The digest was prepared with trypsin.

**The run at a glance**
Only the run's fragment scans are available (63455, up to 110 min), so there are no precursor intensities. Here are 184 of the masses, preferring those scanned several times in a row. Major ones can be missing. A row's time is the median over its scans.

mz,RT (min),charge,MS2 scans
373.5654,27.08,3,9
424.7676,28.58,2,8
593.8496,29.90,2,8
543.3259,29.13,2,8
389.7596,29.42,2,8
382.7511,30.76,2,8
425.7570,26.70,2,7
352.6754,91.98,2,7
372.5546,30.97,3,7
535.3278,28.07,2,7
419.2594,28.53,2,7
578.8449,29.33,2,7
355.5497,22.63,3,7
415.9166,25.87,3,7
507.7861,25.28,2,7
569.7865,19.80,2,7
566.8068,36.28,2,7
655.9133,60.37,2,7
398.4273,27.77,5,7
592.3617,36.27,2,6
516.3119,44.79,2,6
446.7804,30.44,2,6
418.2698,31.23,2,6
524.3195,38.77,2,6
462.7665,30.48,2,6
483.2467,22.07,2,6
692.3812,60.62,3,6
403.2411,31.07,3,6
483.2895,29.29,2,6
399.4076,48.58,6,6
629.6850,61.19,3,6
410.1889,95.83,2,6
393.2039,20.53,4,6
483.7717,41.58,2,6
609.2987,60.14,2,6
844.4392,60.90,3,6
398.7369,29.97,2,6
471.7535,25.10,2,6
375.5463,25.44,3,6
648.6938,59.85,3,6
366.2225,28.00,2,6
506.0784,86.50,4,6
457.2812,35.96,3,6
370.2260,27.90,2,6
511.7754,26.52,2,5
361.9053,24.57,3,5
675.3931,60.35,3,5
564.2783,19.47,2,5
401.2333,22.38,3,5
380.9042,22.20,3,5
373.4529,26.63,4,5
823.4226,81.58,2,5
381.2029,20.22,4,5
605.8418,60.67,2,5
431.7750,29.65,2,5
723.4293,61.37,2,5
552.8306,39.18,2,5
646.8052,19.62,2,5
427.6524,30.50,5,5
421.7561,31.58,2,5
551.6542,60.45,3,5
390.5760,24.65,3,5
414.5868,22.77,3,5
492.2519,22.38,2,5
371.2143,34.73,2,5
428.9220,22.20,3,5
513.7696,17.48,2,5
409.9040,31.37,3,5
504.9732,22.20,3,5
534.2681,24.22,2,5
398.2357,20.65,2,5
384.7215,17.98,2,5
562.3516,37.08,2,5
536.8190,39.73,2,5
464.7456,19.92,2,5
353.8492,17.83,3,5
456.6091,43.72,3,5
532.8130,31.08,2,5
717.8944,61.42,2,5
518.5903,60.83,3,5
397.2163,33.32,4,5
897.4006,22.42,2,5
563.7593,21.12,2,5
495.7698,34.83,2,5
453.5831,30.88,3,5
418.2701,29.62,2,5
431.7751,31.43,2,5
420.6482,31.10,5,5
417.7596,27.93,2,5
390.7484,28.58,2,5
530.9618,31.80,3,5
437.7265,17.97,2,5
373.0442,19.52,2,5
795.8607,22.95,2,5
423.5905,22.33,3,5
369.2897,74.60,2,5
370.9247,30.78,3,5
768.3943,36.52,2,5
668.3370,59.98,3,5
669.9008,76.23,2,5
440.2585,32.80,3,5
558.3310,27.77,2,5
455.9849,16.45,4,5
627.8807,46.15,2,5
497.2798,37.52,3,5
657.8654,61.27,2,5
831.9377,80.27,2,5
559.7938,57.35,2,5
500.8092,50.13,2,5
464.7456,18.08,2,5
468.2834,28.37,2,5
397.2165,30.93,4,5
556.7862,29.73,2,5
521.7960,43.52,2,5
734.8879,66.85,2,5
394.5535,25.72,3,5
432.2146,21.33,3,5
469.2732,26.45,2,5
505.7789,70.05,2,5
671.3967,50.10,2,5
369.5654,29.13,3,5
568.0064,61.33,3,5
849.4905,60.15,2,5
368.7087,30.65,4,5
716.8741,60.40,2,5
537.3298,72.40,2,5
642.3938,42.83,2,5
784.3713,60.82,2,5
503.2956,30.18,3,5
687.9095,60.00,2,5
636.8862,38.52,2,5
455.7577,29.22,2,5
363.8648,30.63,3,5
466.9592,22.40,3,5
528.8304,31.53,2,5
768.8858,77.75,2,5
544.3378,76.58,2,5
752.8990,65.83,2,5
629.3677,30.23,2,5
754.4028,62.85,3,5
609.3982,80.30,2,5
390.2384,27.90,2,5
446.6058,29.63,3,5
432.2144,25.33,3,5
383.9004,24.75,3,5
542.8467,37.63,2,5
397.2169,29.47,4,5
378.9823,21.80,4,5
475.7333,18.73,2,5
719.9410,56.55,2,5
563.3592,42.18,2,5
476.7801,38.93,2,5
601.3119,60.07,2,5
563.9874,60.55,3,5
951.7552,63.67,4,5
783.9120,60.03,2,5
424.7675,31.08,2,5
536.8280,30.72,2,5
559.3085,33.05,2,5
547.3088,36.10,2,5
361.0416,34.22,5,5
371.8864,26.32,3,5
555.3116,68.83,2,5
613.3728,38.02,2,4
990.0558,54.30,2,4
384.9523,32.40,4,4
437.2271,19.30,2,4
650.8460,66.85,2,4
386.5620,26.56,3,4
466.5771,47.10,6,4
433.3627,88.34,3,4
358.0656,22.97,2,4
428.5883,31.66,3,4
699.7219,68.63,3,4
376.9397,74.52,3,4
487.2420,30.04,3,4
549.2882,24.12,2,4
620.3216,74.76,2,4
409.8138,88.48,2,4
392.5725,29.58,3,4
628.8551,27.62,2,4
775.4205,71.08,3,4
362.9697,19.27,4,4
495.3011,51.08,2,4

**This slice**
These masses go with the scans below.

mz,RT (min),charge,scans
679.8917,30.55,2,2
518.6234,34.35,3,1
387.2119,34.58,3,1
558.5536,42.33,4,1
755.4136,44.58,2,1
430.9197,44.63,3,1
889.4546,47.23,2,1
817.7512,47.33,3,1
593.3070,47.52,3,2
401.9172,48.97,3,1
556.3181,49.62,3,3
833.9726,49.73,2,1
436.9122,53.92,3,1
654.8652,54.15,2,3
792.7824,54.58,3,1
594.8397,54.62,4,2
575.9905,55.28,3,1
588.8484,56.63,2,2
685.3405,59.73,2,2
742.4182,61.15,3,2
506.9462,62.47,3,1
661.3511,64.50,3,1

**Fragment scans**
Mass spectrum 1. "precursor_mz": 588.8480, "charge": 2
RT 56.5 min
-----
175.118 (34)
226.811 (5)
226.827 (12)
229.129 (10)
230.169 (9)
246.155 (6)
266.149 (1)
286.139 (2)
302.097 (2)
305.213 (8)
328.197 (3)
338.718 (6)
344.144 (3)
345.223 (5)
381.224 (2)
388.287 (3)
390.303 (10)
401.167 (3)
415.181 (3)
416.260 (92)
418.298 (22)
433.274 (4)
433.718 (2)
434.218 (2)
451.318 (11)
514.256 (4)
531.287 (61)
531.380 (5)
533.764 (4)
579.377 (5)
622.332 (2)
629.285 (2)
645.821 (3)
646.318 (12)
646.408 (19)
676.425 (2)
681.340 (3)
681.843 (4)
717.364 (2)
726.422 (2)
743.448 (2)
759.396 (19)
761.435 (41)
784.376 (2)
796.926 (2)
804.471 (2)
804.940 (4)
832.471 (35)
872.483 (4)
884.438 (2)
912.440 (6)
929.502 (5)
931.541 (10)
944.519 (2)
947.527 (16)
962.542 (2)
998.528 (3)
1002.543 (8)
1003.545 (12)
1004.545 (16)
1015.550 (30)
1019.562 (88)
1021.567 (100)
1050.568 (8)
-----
Putative peptide: (tmtpro)-IIDDAVAR (99%)
Ions assigned:
416.260 → y_4
531.287 → y_5
761.435 → b_4
832.471 → b_5
175.118 → y_1
418.298 → b_1
646.408 → b_3
759.396 → y_7
646.318 → y_6
931.541 → b_6
390.303 → a_1
229.129 → y_2-NH3
305.213 → whole tag
246.155 → y_2
531.380 → b_2
345.223 → y_3
514.256 → y_5-NH3
415.181 → internal-IDDA
328.197 → y_3-NH3
401.167 → internal-DDAV
344.144 → internal-IDD
302.097 → internal-DDA
629.285 → y_6-NH3
804.471 → a_5
286.139 → internal-DAV
266.149 → y_5++

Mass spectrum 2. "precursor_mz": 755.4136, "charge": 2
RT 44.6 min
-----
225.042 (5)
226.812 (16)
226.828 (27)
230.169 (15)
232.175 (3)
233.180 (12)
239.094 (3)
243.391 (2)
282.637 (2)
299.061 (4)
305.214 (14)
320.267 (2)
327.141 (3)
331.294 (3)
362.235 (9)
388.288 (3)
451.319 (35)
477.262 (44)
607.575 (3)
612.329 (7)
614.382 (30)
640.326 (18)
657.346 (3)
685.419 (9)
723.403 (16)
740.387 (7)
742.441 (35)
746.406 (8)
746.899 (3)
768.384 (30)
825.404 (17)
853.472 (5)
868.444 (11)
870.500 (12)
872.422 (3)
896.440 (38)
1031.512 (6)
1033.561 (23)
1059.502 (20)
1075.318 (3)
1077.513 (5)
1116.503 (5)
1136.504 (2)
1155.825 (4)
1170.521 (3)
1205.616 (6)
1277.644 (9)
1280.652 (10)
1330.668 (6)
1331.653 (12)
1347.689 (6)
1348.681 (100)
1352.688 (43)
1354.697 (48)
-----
Putative peptide: (tmtpro)-GDYQGAYK(tmtpro) (99%)
Ions assigned:
477.262 → b_2
896.440 → b_6
742.441 → y_4
451.319 → y_1
768.384 → b_4
614.382 → y_2
1033.561 → y_6
1059.502 → b_7
640.326 → b_3
825.404 → b_5
305.214 → whole tag
870.500 → y_5
868.444 → a_6
362.235 → b_1
685.419 → y_3
746.406 → precursor-H2O++
740.387 → a_4
612.329 → a_3
1031.512 → a_7
853.472 → y_5-NH3
746.899 → precursor-NH3++

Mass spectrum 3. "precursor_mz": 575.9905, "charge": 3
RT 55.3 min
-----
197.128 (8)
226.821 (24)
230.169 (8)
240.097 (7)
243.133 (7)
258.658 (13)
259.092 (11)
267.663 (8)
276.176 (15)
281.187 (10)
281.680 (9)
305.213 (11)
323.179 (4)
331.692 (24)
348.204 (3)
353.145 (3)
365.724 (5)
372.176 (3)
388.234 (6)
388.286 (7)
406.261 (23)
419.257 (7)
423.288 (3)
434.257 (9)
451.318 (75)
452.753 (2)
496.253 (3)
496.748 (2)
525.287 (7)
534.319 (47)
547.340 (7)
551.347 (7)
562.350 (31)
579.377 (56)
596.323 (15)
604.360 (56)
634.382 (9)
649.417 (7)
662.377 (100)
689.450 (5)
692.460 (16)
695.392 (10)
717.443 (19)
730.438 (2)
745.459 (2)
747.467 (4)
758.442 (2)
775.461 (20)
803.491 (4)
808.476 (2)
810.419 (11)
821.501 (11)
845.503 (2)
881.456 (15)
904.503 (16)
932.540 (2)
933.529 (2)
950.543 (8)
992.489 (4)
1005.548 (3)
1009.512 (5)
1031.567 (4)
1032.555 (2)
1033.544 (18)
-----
Putative peptide: (tmtpro)-ELGIQADVANVHR (99%)
Ions assigned:
604.360 → b_3
406.261 → a_1
717.443 → b_4
881.456 → y_8
596.323 → y_5
305.213 → whole tag
810.419 → y_7
695.392 → y_6
434.257 → b_1
525.287 → y_4
547.340 → b_2
689.450 → a_4
1009.512 → y_9
992.489 → y_9-NH3
1031.567 → b_7
348.204 → y_6++
496.253 → y_9-H2O++
496.748 → y_9-NH3++
845.503 → b_5

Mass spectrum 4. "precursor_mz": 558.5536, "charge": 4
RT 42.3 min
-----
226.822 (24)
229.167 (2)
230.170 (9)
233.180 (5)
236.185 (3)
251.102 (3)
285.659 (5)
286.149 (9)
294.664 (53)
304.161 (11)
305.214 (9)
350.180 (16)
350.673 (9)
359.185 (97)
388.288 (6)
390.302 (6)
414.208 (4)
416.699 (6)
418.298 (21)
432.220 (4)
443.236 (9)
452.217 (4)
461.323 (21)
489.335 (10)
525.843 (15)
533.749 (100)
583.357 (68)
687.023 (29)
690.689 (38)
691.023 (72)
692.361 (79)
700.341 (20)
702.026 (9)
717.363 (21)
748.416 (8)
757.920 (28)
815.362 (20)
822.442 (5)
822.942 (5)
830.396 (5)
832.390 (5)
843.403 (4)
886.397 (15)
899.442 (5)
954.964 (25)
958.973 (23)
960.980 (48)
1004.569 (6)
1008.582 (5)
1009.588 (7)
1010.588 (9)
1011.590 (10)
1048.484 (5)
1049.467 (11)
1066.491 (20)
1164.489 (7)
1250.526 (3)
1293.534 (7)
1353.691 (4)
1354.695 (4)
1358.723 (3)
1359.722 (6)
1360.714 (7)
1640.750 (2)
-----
Putative peptide: (tmtpro)-IAK(tmtpro)EDYADEQRER (99%)
Ions assigned:
533.749 → y_8++
359.185 → y_5++
583.357 → b_5++
294.664 → y_4++
757.920 → b_8++
418.298 → b_1
461.323 → b_3++
717.363 → y_5
815.362 → y_6-NH3
700.341 → y_5-NH3
1066.491 → y_8
350.180 → y_5-H2O++
886.397 → y_7-NH3
525.843 → b_4++
304.161 → y_2
1049.467 → y_8-NH3
489.335 → b_2
286.149 → y_2-H2O
305.214 → whole tag
350.673 → y_5-NH3++
443.236 → y_3-NH3
748.416 → internal-AK(tmtpro)ED
1164.489 → y_9-NH3
1293.534 → y_10-NH3
390.302 → a_1
416.699 → y_6++
832.390 → y_6
1048.484 → y_8-H2O
822.942 → b_9++ 13C
285.659 → y_4-H2O++
822.442 → b_9++
452.217 → y_7++
414.208 → internal-EQR

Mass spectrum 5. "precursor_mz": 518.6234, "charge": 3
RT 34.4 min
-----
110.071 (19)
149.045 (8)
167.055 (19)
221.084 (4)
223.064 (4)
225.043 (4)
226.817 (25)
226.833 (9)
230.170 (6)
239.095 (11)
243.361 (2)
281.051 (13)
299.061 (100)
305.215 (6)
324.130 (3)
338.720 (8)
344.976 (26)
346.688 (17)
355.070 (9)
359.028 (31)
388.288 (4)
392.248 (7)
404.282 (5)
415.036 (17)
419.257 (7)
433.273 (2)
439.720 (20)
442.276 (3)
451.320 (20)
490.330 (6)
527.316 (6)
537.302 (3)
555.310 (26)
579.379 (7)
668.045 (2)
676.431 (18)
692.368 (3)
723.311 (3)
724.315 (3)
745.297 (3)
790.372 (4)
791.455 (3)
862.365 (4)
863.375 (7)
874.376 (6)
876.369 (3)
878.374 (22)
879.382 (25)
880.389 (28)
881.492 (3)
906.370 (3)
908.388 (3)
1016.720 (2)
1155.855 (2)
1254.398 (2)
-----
Putative peptide: (tmtpro)-SYHADPQK(tmtpro) (99%)
Ions assigned:
555.310 → b_2
439.720 → b_5++
451.320 → y_1
110.071 → immonium H
676.431 → y_3
346.688 → b_3++
338.720 → y_3++
392.248 → b_1
579.379 → y_2
305.215 → whole tag
527.316 → a_2
324.130 → internal-HAD
537.302 → b_2-H2O
692.368 → b_3
791.455 → y_4

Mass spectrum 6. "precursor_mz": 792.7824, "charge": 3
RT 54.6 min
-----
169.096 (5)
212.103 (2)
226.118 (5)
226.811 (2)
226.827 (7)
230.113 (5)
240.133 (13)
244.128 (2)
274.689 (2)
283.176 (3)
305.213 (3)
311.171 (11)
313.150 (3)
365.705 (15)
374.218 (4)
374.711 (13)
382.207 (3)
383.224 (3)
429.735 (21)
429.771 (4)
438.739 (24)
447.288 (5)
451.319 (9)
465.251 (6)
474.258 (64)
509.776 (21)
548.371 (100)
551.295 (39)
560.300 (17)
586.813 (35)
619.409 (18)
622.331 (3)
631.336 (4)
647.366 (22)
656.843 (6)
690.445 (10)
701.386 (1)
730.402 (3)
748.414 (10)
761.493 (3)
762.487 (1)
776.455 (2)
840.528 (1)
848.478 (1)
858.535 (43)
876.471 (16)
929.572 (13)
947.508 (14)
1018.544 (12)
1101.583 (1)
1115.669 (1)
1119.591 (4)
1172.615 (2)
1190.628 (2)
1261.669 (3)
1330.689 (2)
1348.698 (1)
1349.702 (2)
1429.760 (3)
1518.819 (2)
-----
Putative peptide: (tmtpro)-AAAETQAATAASVAPAAAPK(tmtpro) (99%)
Ions assigned:
548.371 → y_2
858.535 → y_6
647.366 → b_4
619.409 → y_3
876.471 → b_6
947.508 → b_7
240.133 → internal-APA
929.572 → y_7
1018.544 → b_8
311.171 → internal-APAA
690.445 → y_4
748.414 → b_5
451.319 → y_1
230.113 → internal-TQ
447.288 → b_2
169.096 → internal-AP
226.118 → internal-AAT-H2O
1119.591 → b_9
429.771 → y_6++
1261.669 → b_11
1429.760 → b_13-H2O
730.402 → b_5-H2O
305.213 → whole tag
1190.628 → b_10
1330.689 → b_12-H2O
1172.615 → b_10-H2O
212.103 → internal-TQ-H2O
244.128 → internal-AAT
274.689 → y_2++
1349.702 → b_12 13C
1101.583 → b_9-H2O
1115.669 → y_9
1348.698 → b_12
848.478 → a_6

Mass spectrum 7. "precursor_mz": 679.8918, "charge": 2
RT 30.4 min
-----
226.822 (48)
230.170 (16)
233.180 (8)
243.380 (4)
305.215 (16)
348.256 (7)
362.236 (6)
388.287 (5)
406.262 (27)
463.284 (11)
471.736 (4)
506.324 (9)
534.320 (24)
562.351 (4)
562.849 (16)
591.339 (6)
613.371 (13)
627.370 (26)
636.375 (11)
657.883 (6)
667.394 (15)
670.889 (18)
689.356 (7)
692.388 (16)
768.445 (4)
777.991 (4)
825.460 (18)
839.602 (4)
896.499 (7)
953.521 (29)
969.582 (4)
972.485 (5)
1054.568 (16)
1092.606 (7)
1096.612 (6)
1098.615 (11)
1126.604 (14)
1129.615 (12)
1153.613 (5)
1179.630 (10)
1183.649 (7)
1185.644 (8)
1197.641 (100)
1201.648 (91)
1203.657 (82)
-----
Putative peptide: (tmtpro)-TGAGTK(tmtpro)ES (99%)
Ions assigned:
953.521 → y_7
406.262 → b_1
627.370 → b_7++
534.320 → b_3
825.460 → y_5
670.889 → precursor-H2O++
305.215 → whole tag
562.849 → b_6++
692.388 → b_5
667.394 → y_3
463.284 → b_2
506.324 → a_3
896.499 → y_6
591.339 → b_4
768.445 → y_4

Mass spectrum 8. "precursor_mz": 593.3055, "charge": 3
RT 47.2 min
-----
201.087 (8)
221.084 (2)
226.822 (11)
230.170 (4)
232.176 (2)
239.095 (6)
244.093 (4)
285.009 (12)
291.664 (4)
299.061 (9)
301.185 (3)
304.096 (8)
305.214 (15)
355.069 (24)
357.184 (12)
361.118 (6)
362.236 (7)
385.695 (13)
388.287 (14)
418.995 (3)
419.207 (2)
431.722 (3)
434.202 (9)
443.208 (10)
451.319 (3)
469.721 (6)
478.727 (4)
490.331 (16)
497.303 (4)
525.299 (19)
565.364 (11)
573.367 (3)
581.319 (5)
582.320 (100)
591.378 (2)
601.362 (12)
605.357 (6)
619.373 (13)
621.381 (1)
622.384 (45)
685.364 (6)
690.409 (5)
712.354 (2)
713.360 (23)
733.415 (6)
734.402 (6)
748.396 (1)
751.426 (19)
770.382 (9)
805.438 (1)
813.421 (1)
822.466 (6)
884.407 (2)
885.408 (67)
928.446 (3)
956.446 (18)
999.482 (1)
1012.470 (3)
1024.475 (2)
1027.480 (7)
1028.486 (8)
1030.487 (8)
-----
Putative peptide: (tmtpro)-GYGMGDAAEGK(tmtpro)N (99%)
Ions assigned:
582.320 → b_3
885.408 → b_6
622.384 → y_3
713.360 → b_4
525.299 → b_2
751.426 → y_4
956.446 → b_7
490.331 → internal-GK(tmtpro)
305.214 → whole tag
619.373 → internal-EGK(tmtpro)
601.362 → internal-EGK(tmtpro)-H2O
565.364 → y_2
770.382 → b_5
1028.486 → b_8 13C
304.096 → internal-MGD
201.087 → internal-AE
1027.480 → b_8
362.236 → b_1
685.364 → a_4
605.357 → y_3-NH3
733.415 → y_4-H2O
361.118 → internal-GMGD
822.466 → y_5
734.402 → y_4-NH3
690.409 → internal-AEGK(tmtpro)
497.303 → a_2
244.093 → internal-GDA
928.446 → a_7
999.482 → a_8
805.438 → y_5-NH3

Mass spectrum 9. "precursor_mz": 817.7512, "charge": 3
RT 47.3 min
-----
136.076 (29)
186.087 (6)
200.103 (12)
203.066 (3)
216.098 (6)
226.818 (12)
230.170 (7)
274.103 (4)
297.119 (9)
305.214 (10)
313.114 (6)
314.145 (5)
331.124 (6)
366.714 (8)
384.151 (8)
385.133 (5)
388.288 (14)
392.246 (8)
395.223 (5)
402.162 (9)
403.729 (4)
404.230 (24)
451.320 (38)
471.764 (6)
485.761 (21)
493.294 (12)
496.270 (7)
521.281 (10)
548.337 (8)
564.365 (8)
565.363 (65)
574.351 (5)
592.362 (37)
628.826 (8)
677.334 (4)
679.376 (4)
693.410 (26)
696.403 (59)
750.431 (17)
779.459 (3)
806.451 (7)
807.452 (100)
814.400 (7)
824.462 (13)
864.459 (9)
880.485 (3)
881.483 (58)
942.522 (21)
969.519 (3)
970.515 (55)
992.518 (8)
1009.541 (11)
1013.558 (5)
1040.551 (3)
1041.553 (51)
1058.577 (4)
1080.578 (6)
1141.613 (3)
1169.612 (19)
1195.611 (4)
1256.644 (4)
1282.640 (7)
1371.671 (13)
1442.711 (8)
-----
Putative peptide: (tmtpro)-STVTGGYAQSDAQGQMNK(tmtpro) (99%)
Ions assigned:
807.452 → b_6
565.363 → y_2
696.403 → y_3
881.483 → y_5
970.515 → b_7
1041.553 → b_8
451.320 → y_1
592.362 → b_3
136.076 → immonium Y
693.410 → b_4
942.522 → a_7
1169.612 → b_9
750.431 → b_5
1371.671 → b_11
824.462 → y_4
200.103 → internal-AQ
493.294 → b_2
1009.541 → y_6
305.214 → whole tag
864.459 → y_5-NH3
402.162 → internal-AQSD
992.518 → y_6-NH3
1442.711 → b_12
392.246 → b_1
548.337 → y_2-NH3
564.365 → a_3
806.451 → y_4-H2O
1282.640 → y_9
331.124 → internal-QSD
186.087 → internal-QG
313.114 → internal-QSD-H2O
1080.578 → y_7
216.098 → internal-QS
1013.558 → a_8
574.351 → b_3-H2O
314.145 → internal-QGQ
1256.644 → b_10
274.103 → internal-SDA
679.376 → y_3-NH3
1195.611 → y_8
779.459 → a_6
1141.613 → a_9
203.066 → internal-SD

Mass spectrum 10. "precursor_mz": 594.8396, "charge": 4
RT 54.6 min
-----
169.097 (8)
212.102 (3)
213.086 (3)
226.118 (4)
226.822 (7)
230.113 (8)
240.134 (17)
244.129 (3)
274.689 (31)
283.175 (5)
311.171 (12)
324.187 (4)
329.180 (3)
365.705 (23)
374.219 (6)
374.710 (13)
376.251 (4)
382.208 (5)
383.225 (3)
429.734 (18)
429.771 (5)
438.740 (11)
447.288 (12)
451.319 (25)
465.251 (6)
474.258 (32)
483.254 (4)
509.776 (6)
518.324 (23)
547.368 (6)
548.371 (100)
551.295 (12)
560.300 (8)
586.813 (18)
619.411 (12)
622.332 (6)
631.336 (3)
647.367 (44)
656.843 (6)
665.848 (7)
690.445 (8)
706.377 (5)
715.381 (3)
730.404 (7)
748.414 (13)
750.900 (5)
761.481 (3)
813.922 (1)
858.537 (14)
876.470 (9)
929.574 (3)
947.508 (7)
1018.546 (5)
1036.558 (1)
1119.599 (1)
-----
Same neutral mass as scan 6, at another charge and at about the same time. Recurring here: scan 6's y_1, y_2, y_2++, y_3, y_4, y_6, y_6++ and y_7.
Putative peptide: (tmtpro)-AAAETQAATAASVAPAAAPK(tmtpro) (99%)
Ions assigned:
548.371 → y_2
647.367 → b_4
274.689 → y_2++
451.319 → y_1
518.324 → b_3
240.134 → internal-APA
858.537 → y_6
748.414 → b_5
311.171 → internal-APAA
447.288 → b_2
619.411 → y_3
876.470 → b_6
230.113 → internal-TQ
169.097 → internal-AP
690.445 → y_4
730.404 → b_5-H2O
947.508 → b_7
429.771 → y_6++
1018.546 → b_8
376.251 → b_1
226.118 → internal-AAT-H2O
761.481 → y_5
212.102 → internal-TQ-H2O
329.180 → internal-AASV
929.574 → y_7
244.129 → internal-AAT
1119.599 → b_9

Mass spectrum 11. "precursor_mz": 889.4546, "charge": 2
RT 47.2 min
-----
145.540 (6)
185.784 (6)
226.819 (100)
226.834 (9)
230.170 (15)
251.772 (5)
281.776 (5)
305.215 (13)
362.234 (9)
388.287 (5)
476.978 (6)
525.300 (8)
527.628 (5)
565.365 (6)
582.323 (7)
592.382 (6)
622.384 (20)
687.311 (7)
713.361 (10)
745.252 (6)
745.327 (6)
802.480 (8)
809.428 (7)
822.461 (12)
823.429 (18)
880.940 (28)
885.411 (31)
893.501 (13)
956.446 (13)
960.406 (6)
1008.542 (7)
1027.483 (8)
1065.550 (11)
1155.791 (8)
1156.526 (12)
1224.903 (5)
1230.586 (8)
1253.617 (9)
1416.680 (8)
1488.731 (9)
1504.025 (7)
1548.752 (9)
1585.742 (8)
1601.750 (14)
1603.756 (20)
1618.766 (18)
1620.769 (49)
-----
Same neutral mass as scan 8, at another charge and at about the same time. The peaks in common include scan 8's b_3, b_4, b_6, b_7, b_8, y_2, y_3 and y_5.
Putative peptide: (tmtpro)-GYGMGDAAEGK(tmtpro)N (99%)
Ions assigned:
885.411 → b_6
880.940 → precursor-NH3++
622.384 → y_3
823.429 → b_11++
893.501 → y_6
305.215 → whole tag
956.446 → b_7
1156.526 → b_9
822.461 → y_5
1065.550 → y_8
713.361 → b_4
362.234 → b_1
1253.617 → y_10
525.300 → b_2
1416.680 → y_11
1027.483 → b_8
582.323 → b_3
565.365 → y_2

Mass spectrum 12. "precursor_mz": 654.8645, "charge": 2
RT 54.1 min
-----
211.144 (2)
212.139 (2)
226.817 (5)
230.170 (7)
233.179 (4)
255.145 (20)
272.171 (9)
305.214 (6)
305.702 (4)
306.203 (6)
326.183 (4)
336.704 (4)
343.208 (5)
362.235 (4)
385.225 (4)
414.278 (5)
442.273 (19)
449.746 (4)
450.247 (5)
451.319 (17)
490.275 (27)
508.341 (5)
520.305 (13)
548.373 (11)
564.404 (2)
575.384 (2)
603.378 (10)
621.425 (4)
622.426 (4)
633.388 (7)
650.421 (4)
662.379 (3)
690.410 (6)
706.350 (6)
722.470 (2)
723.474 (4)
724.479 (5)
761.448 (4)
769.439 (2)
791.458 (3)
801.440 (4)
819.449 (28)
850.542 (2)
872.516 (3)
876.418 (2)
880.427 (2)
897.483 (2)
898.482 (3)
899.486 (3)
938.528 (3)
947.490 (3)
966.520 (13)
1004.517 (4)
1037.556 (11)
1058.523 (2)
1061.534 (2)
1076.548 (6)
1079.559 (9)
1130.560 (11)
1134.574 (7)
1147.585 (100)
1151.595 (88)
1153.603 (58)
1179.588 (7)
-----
Putative peptide: (tmtpro)-GQISEFAPR (99%)
Ions assigned:
819.449 → b_5
490.275 → y_4
255.145 → y_2-NH3
966.520 → b_6
1037.556 → b_7
603.378 → b_3
272.171 → y_2
305.214 → whole tag
706.350 → y_6
690.410 → b_4
343.208 → y_3
362.235 → b_1
326.183 → y_3-NH3
801.440 → b_5-H2O
947.490 → y_8
791.458 → a_5
938.528 → a_6
575.384 → a_3

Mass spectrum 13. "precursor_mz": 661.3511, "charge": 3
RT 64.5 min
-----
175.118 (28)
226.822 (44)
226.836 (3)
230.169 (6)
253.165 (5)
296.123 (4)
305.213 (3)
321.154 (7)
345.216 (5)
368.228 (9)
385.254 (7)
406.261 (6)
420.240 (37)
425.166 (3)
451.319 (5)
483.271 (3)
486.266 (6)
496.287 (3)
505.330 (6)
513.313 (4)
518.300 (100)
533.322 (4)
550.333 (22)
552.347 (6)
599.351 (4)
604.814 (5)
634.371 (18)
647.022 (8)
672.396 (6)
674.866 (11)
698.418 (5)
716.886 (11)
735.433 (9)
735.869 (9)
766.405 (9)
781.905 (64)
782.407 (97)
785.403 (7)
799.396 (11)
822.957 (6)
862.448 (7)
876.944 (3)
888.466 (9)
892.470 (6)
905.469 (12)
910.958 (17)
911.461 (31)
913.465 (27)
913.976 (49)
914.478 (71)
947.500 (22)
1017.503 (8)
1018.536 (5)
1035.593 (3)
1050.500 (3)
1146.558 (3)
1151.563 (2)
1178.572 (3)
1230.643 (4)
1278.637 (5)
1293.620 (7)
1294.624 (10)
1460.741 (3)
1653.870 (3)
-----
Putative peptide: (tmtpro)-DLRFEENFNQPIR (99%)
Ions assigned:
782.407 → y_12++ 13C
781.905 → y_12++
420.240 → b_1
175.118 → y_1
799.396 → b_10++
1294.624 → y_10 13C
888.466 → y_7
368.228 → y_3-NH3
1017.503 → y_8
1293.620 → y_10
385.254 → y_3
505.330 → a_2
672.396 → b_3-NH3
345.216 → b_3++
604.814 → b_7++
533.322 → b_2
513.313 → y_4
1146.558 → y_9
483.271 → b_5++
496.287 → y_4-NH3
305.213 → whole tag
Further peaks fit a co-eluting peptide: (tmtpro)-TVETPDLRTDLVYR (3+, m/z 661.37): y_4 550.333, b_3 634.371, y_6 766.405, b_6 947.500, y_8 1035.593

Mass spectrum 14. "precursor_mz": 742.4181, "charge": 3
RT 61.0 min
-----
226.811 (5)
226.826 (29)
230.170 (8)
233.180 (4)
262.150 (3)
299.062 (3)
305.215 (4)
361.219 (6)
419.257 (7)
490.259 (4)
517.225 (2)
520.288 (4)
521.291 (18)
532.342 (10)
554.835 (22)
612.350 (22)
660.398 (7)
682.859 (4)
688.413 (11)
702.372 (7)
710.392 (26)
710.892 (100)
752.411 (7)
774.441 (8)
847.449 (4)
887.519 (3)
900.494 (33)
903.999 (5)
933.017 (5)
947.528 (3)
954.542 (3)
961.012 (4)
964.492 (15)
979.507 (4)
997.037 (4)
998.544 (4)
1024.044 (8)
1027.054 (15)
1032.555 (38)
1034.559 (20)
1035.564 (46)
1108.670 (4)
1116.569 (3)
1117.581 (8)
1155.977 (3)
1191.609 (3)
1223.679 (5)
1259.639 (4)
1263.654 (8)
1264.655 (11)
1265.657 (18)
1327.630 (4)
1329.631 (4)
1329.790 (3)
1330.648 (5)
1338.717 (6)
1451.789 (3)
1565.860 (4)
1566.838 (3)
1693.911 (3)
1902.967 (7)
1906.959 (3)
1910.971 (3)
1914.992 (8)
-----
Putative peptide: (tmtpro)-NLQNLDDVSK(tmtpro)EVSR (99%)
Ions assigned:
554.835 → y_7++
612.350 → y_8++
532.342 → b_2
774.441 → b_4
1117.581 → b_7
660.398 → b_3
419.257 → b_1
1338.717 → y_9
361.219 → y_3
1223.679 → y_8
903.999 → y_13++
933.017 → b_11++
490.259 → y_4
1108.670 → y_7
305.215 → whole tag
1565.860 → y_11
847.449 → y_12++
262.150 → y_2
1693.911 → y_12
887.519 → b_5
1451.789 → y_10

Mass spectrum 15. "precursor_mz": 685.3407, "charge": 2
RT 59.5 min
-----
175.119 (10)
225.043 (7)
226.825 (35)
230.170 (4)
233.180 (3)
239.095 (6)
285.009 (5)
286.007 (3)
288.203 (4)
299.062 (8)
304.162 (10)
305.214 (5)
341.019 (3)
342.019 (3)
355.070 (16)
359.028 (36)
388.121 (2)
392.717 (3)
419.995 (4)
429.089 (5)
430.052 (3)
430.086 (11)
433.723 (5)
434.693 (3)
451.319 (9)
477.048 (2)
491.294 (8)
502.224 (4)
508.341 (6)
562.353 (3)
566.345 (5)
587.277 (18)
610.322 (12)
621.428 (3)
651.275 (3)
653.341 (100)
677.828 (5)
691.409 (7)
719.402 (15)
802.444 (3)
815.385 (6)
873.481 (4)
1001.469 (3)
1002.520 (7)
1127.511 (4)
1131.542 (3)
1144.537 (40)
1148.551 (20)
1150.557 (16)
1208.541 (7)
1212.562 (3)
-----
Putative peptide: (tmtpro)-WLDM(ox)AEER (90%)
Ions assigned:
653.341 → precursor-CH4SO++
587.277 → y_5-CH4SO
719.402 → b_3
175.119 → y_1
304.162 → y_2
491.294 → b_1
691.409 → a_3
1002.520 → b_6-CH4SO
815.385 → y_7-CH4SO
305.214 → whole tag
873.481 → b_5-CH4SO
802.444 → b_4-CH4SO
651.275 → y_5

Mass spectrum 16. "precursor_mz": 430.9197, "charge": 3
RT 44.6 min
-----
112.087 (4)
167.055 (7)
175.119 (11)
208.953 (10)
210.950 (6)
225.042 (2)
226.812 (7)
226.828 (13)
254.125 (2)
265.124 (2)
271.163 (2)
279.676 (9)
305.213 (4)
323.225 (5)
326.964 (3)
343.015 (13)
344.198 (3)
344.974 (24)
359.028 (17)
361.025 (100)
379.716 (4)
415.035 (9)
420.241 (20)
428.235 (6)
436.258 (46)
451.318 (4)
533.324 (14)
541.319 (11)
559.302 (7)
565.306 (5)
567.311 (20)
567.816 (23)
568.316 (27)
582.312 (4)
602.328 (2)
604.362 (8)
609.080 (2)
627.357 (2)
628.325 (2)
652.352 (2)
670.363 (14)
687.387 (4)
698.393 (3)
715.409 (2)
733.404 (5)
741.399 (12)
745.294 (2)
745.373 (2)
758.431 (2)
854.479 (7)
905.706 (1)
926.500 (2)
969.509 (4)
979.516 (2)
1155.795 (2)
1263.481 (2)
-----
Putative peptide: (tmtpro)-DLAELNRR (99%)
Ions assigned:
436.258 → y_7++
420.241 → b_1
533.324 → b_2
670.363 → y_5-NH3
741.399 → y_6-NH3
175.119 → y_1
541.319 → y_4-NH3
279.676 → y_4++
604.362 → b_3
854.479 → y_7-NH3
428.235 → y_3-NH3
733.404 → b_4
305.213 → whole tag
379.716 → y_6++
687.387 → y_5
112.087 → immonium R-NH3
344.198 → y_5++
271.163 → y_4-NH3++
758.431 → y_6

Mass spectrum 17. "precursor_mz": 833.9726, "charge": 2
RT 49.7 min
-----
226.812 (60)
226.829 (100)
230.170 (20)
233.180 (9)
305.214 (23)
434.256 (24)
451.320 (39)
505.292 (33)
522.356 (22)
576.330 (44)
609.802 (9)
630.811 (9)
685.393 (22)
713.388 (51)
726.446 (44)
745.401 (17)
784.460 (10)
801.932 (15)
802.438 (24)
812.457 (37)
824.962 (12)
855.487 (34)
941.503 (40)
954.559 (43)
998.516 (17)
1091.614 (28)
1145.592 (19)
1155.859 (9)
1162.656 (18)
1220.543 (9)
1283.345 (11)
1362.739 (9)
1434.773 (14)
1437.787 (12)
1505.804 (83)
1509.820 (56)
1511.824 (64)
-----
Putative peptide: (tmtpro)-EAAHVEGFAK(tmtpro) (99%)
Ions assigned:
713.388 → b_4
576.330 → b_3
726.446 → y_4
954.559 → y_6
941.503 → b_6
451.320 → y_1
812.457 → b_5
855.487 → y_5
505.292 → b_2
1091.614 → y_7
434.256 → b_1
305.214 → whole tag
685.393 → a_4
522.356 → y_2
1145.592 → b_8
1162.656 → y_8
998.516 → b_7
824.962 → precursor-H2O++
784.460 → a_5

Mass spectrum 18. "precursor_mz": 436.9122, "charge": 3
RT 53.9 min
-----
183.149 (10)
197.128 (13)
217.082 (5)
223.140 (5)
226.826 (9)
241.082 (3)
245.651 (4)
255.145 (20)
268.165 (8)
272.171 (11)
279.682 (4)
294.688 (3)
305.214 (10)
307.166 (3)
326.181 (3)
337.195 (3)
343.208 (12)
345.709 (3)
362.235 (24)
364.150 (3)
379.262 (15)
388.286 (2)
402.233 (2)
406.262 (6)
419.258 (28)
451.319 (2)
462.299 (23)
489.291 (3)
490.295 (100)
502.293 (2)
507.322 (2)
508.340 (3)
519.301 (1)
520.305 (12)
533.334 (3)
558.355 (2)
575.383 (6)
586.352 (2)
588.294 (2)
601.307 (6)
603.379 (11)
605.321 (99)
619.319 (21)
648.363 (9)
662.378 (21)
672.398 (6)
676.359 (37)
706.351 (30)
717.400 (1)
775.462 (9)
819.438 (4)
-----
The same neutral mass as scan 12, in a different charge state and at about the same time. Shared peaks include scan 12's b_1, b_3, y_2, y_3 and y_6.
Putative peptide: (tmtpro)-GQISEFAPR (99%)
Ions assigned:
490.295 → b_2
706.351 → y_6
362.235 → b_1
462.299 → a_2
619.319 → y_5
255.145 → y_2-NH3
343.208 → y_3
603.379 → b_3
272.171 → y_2
305.214 → whole tag
601.307 → y_5-H2O
672.398 → b_4-H2O
575.383 → a_3
217.082 → internal-SE
364.150 → internal-SEF
326.181 → y_3-NH3
586.352 → b_3-NH3

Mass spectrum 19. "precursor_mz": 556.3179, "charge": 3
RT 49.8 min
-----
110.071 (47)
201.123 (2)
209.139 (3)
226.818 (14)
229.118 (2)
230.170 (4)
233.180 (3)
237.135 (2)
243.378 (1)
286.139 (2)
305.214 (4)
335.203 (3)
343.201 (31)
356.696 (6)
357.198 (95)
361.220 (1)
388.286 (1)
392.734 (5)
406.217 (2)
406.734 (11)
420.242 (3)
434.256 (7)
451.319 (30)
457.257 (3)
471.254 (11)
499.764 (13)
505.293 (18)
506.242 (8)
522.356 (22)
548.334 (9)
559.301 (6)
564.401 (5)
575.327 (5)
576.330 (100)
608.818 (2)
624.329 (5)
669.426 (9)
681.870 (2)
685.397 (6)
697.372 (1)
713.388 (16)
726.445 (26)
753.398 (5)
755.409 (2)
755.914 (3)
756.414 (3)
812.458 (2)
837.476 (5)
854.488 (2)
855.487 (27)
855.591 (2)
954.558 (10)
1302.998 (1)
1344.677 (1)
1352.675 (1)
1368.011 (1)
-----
Same neutral mass as scan 17, in a different charge state and at about the same time. Shared peaks include scan 17's b_3, b_4, b_5, y_1, y_2, y_4, y_5 and y_6.
Putative peptide: (tmtpro)-EAAHVEGFAK(tmtpro) (99%)
Ions assigned:
576.330 → b_3
357.198 → b_4++
110.071 → immonium H
451.319 → y_1
855.487 → y_5
726.445 → y_4
522.356 → y_2
505.293 → b_2
713.388 → b_4
499.764 → b_7++
471.254 → b_6++
406.734 → b_5++
954.558 → y_6
548.334 → a_3
669.426 → y_3
434.256 → b_1
685.397 → a_4
837.476 → y_5-H2O
305.214 → whole tag
209.139 → internal-HV-CO
201.123 → internal-VE-CO
608.818 → b_9++
237.135 → internal-HV
286.139 → internal-VEG
229.118 → internal-VE
812.458 → b_5

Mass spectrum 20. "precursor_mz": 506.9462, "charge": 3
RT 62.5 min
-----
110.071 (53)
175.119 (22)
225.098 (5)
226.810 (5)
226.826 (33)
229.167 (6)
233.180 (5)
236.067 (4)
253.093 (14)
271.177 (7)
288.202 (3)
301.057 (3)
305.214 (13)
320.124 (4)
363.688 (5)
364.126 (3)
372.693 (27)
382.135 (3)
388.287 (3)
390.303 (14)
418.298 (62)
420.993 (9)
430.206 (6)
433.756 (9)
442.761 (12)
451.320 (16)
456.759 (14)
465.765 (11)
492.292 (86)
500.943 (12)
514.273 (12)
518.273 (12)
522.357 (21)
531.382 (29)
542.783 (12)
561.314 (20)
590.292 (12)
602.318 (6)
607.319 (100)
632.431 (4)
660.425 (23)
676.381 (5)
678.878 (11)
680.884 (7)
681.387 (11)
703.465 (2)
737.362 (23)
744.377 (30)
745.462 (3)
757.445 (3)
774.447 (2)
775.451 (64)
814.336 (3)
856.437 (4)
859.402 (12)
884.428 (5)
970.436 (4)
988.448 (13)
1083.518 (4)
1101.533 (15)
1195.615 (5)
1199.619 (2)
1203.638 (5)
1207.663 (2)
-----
Putative peptide: (tmtpro)-IIEDHN(deam)GFIR (99%)
Ions assigned:
607.319 → y_5
492.292 → y_4
775.451 → b_4
418.298 → b_1
110.071 → immonium H
744.377 → y_6
531.382 → b_2
372.693 → y_6++
660.425 → b_3
175.119 → y_1
1101.533 → y_9
390.303 → a_1
253.093 → internal-DH
456.759 → b_5++
988.448 → y_8
305.214 → whole tag
859.402 → y_7
590.292 → y_5-NH3
514.273 → b_6++
500.943 → precursor-H2O+++
542.783 → b_7++
271.177 → y_2-NH3
430.206 → y_7++
225.098 → internal-DH-CO
320.124 → internal-N(deam)GF
970.436 → y_8-H2O
632.431 → a_3
1083.518 → y_9-H2O
364.126 → internal-EDH-H2O
288.202 → y_2
757.445 → b_4-H2O
382.135 → internal-EDH

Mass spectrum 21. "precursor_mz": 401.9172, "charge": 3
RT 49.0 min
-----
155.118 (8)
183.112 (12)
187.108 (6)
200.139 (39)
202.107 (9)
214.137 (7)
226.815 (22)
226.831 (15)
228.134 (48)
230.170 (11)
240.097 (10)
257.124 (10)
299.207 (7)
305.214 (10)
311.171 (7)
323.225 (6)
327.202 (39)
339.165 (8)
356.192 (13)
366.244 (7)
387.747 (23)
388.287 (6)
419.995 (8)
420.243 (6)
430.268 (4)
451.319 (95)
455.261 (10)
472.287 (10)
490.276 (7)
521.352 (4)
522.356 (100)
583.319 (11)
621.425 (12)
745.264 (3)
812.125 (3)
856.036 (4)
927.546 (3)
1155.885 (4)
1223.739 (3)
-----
Putative peptide: NLVQQVAK(tmtpro) (99%)
Ions assigned:
522.356 → y_2
451.319 → y_1
228.134 → b_2
327.202 → b_3
200.139 → a_2
356.192 → internal-VQQ
621.425 → y_3
583.319 → b_5
257.124 → internal-QQ
455.261 → b_4
305.214 → whole tag
299.207 → a_3

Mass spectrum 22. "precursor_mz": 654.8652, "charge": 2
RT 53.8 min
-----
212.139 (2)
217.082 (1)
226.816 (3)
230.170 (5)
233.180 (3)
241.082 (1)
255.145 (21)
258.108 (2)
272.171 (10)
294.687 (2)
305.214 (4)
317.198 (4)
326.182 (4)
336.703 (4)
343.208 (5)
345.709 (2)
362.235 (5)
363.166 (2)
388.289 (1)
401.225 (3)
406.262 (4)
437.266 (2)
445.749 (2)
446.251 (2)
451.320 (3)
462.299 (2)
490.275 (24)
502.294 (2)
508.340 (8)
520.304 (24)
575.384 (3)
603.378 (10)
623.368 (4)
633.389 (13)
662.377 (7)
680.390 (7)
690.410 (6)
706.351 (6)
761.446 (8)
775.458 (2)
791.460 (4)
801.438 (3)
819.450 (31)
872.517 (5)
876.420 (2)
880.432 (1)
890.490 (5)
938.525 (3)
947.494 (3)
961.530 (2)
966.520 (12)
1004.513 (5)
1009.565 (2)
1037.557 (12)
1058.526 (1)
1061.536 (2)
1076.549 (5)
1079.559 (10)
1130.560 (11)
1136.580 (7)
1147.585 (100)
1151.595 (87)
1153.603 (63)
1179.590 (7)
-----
The same neutral mass as scan 18, at another charge and at about the same time. Shared peaks include scan 18's b_1, b_3, y_2, y_3 and y_6.
Putative peptide: (tmtpro)-GQISEFAPR (99%)
Ions assigned:
819.450 → b_5
490.275 → y_4
255.145 → y_2-NH3
966.520 → b_6
1037.557 → b_7
272.171 → y_2
603.378 → b_3
706.351 → y_6
690.410 → b_4
343.208 → y_3
362.235 → b_1
305.214 → whole tag
326.182 → y_3-NH3
791.460 → a_5
947.494 → y_8
938.525 → a_6
801.438 → b_5-H2O
575.384 → a_3
462.299 → a_2
1009.565 → a_7

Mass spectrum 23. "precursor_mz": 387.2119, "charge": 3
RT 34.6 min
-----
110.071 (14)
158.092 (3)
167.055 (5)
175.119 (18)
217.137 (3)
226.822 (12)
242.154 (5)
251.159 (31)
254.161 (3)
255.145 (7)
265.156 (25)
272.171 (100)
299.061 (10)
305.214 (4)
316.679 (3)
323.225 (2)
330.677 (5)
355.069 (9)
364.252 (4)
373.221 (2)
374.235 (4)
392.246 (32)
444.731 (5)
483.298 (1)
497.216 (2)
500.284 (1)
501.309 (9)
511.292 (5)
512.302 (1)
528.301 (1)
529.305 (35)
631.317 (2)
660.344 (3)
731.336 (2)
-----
Putative peptide: (tmtpro)-SHMIDPR (80%) / (tmtpro)-SHMLDPR (15%)
Ions assigned, assuming the first:
272.171 → y_2
529.305 → b_2
392.246 → b_1
265.156 → b_2++
175.119 → y_1
110.071 → immonium H
501.309 → a_2
255.145 → y_2-NH3
444.731 → b_5++
330.677 → b_3++
511.292 → b_2-H2O
305.214 → whole tag
364.252 → a_1
254.161 → y_2-H2O
660.344 → b_3
158.092 → y_1-NH3
497.216 → internal-HMID
631.317 → y_5
500.284 → y_4

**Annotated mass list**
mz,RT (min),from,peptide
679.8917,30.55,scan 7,(tmtpro)-TGAGTK(tmtpro)ES
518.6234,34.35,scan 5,(tmtpro)-SYHADPQK(tmtpro)
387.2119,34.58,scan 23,(tmtpro)-SHMIDPR (I or L uncertain)
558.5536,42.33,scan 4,(tmtpro)-IAK(tmtpro)EDYADEQRER
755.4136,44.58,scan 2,(tmtpro)-GDYQGAYK(tmtpro)
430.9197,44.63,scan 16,(tmtpro)-DLAELNRR
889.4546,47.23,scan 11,(tmtpro)-GYGMGDAAEGK(tmtpro)N
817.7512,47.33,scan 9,(tmtpro)-STVTGGYAQSDAQGQMNK(tmtpro)
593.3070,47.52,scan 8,(tmtpro)-GYGMGDAAEGK(tmtpro)N
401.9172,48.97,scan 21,NLVQQVAK(tmtpro)
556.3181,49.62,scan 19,(tmtpro)-EAAHVEGFAK(tmtpro)
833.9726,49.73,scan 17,(tmtpro)-EAAHVEGFAK(tmtpro)
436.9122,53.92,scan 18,(tmtpro)-GQISEFAPR
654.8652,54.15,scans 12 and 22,(tmtpro)-GQISEFAPR
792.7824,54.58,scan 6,(tmtpro)-AAAETQAATAASVAPAAAPK(tmtpro)
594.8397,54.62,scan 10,(tmtpro)-AAAETQAATAASVAPAAAPK(tmtpro)
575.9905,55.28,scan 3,(tmtpro)-ELGIQADVANVHR
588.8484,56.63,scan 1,(tmtpro)-IIDDAVAR
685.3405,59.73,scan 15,(tmtpro)-WLDM(ox)AEER
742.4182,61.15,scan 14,(tmtpro)-NLQNLDDVSK(tmtpro)EVSR
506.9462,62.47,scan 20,(tmtpro)-IIEDHN(deam)GFIR
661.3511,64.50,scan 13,(tmtpro)-DLRFEENFNQPIR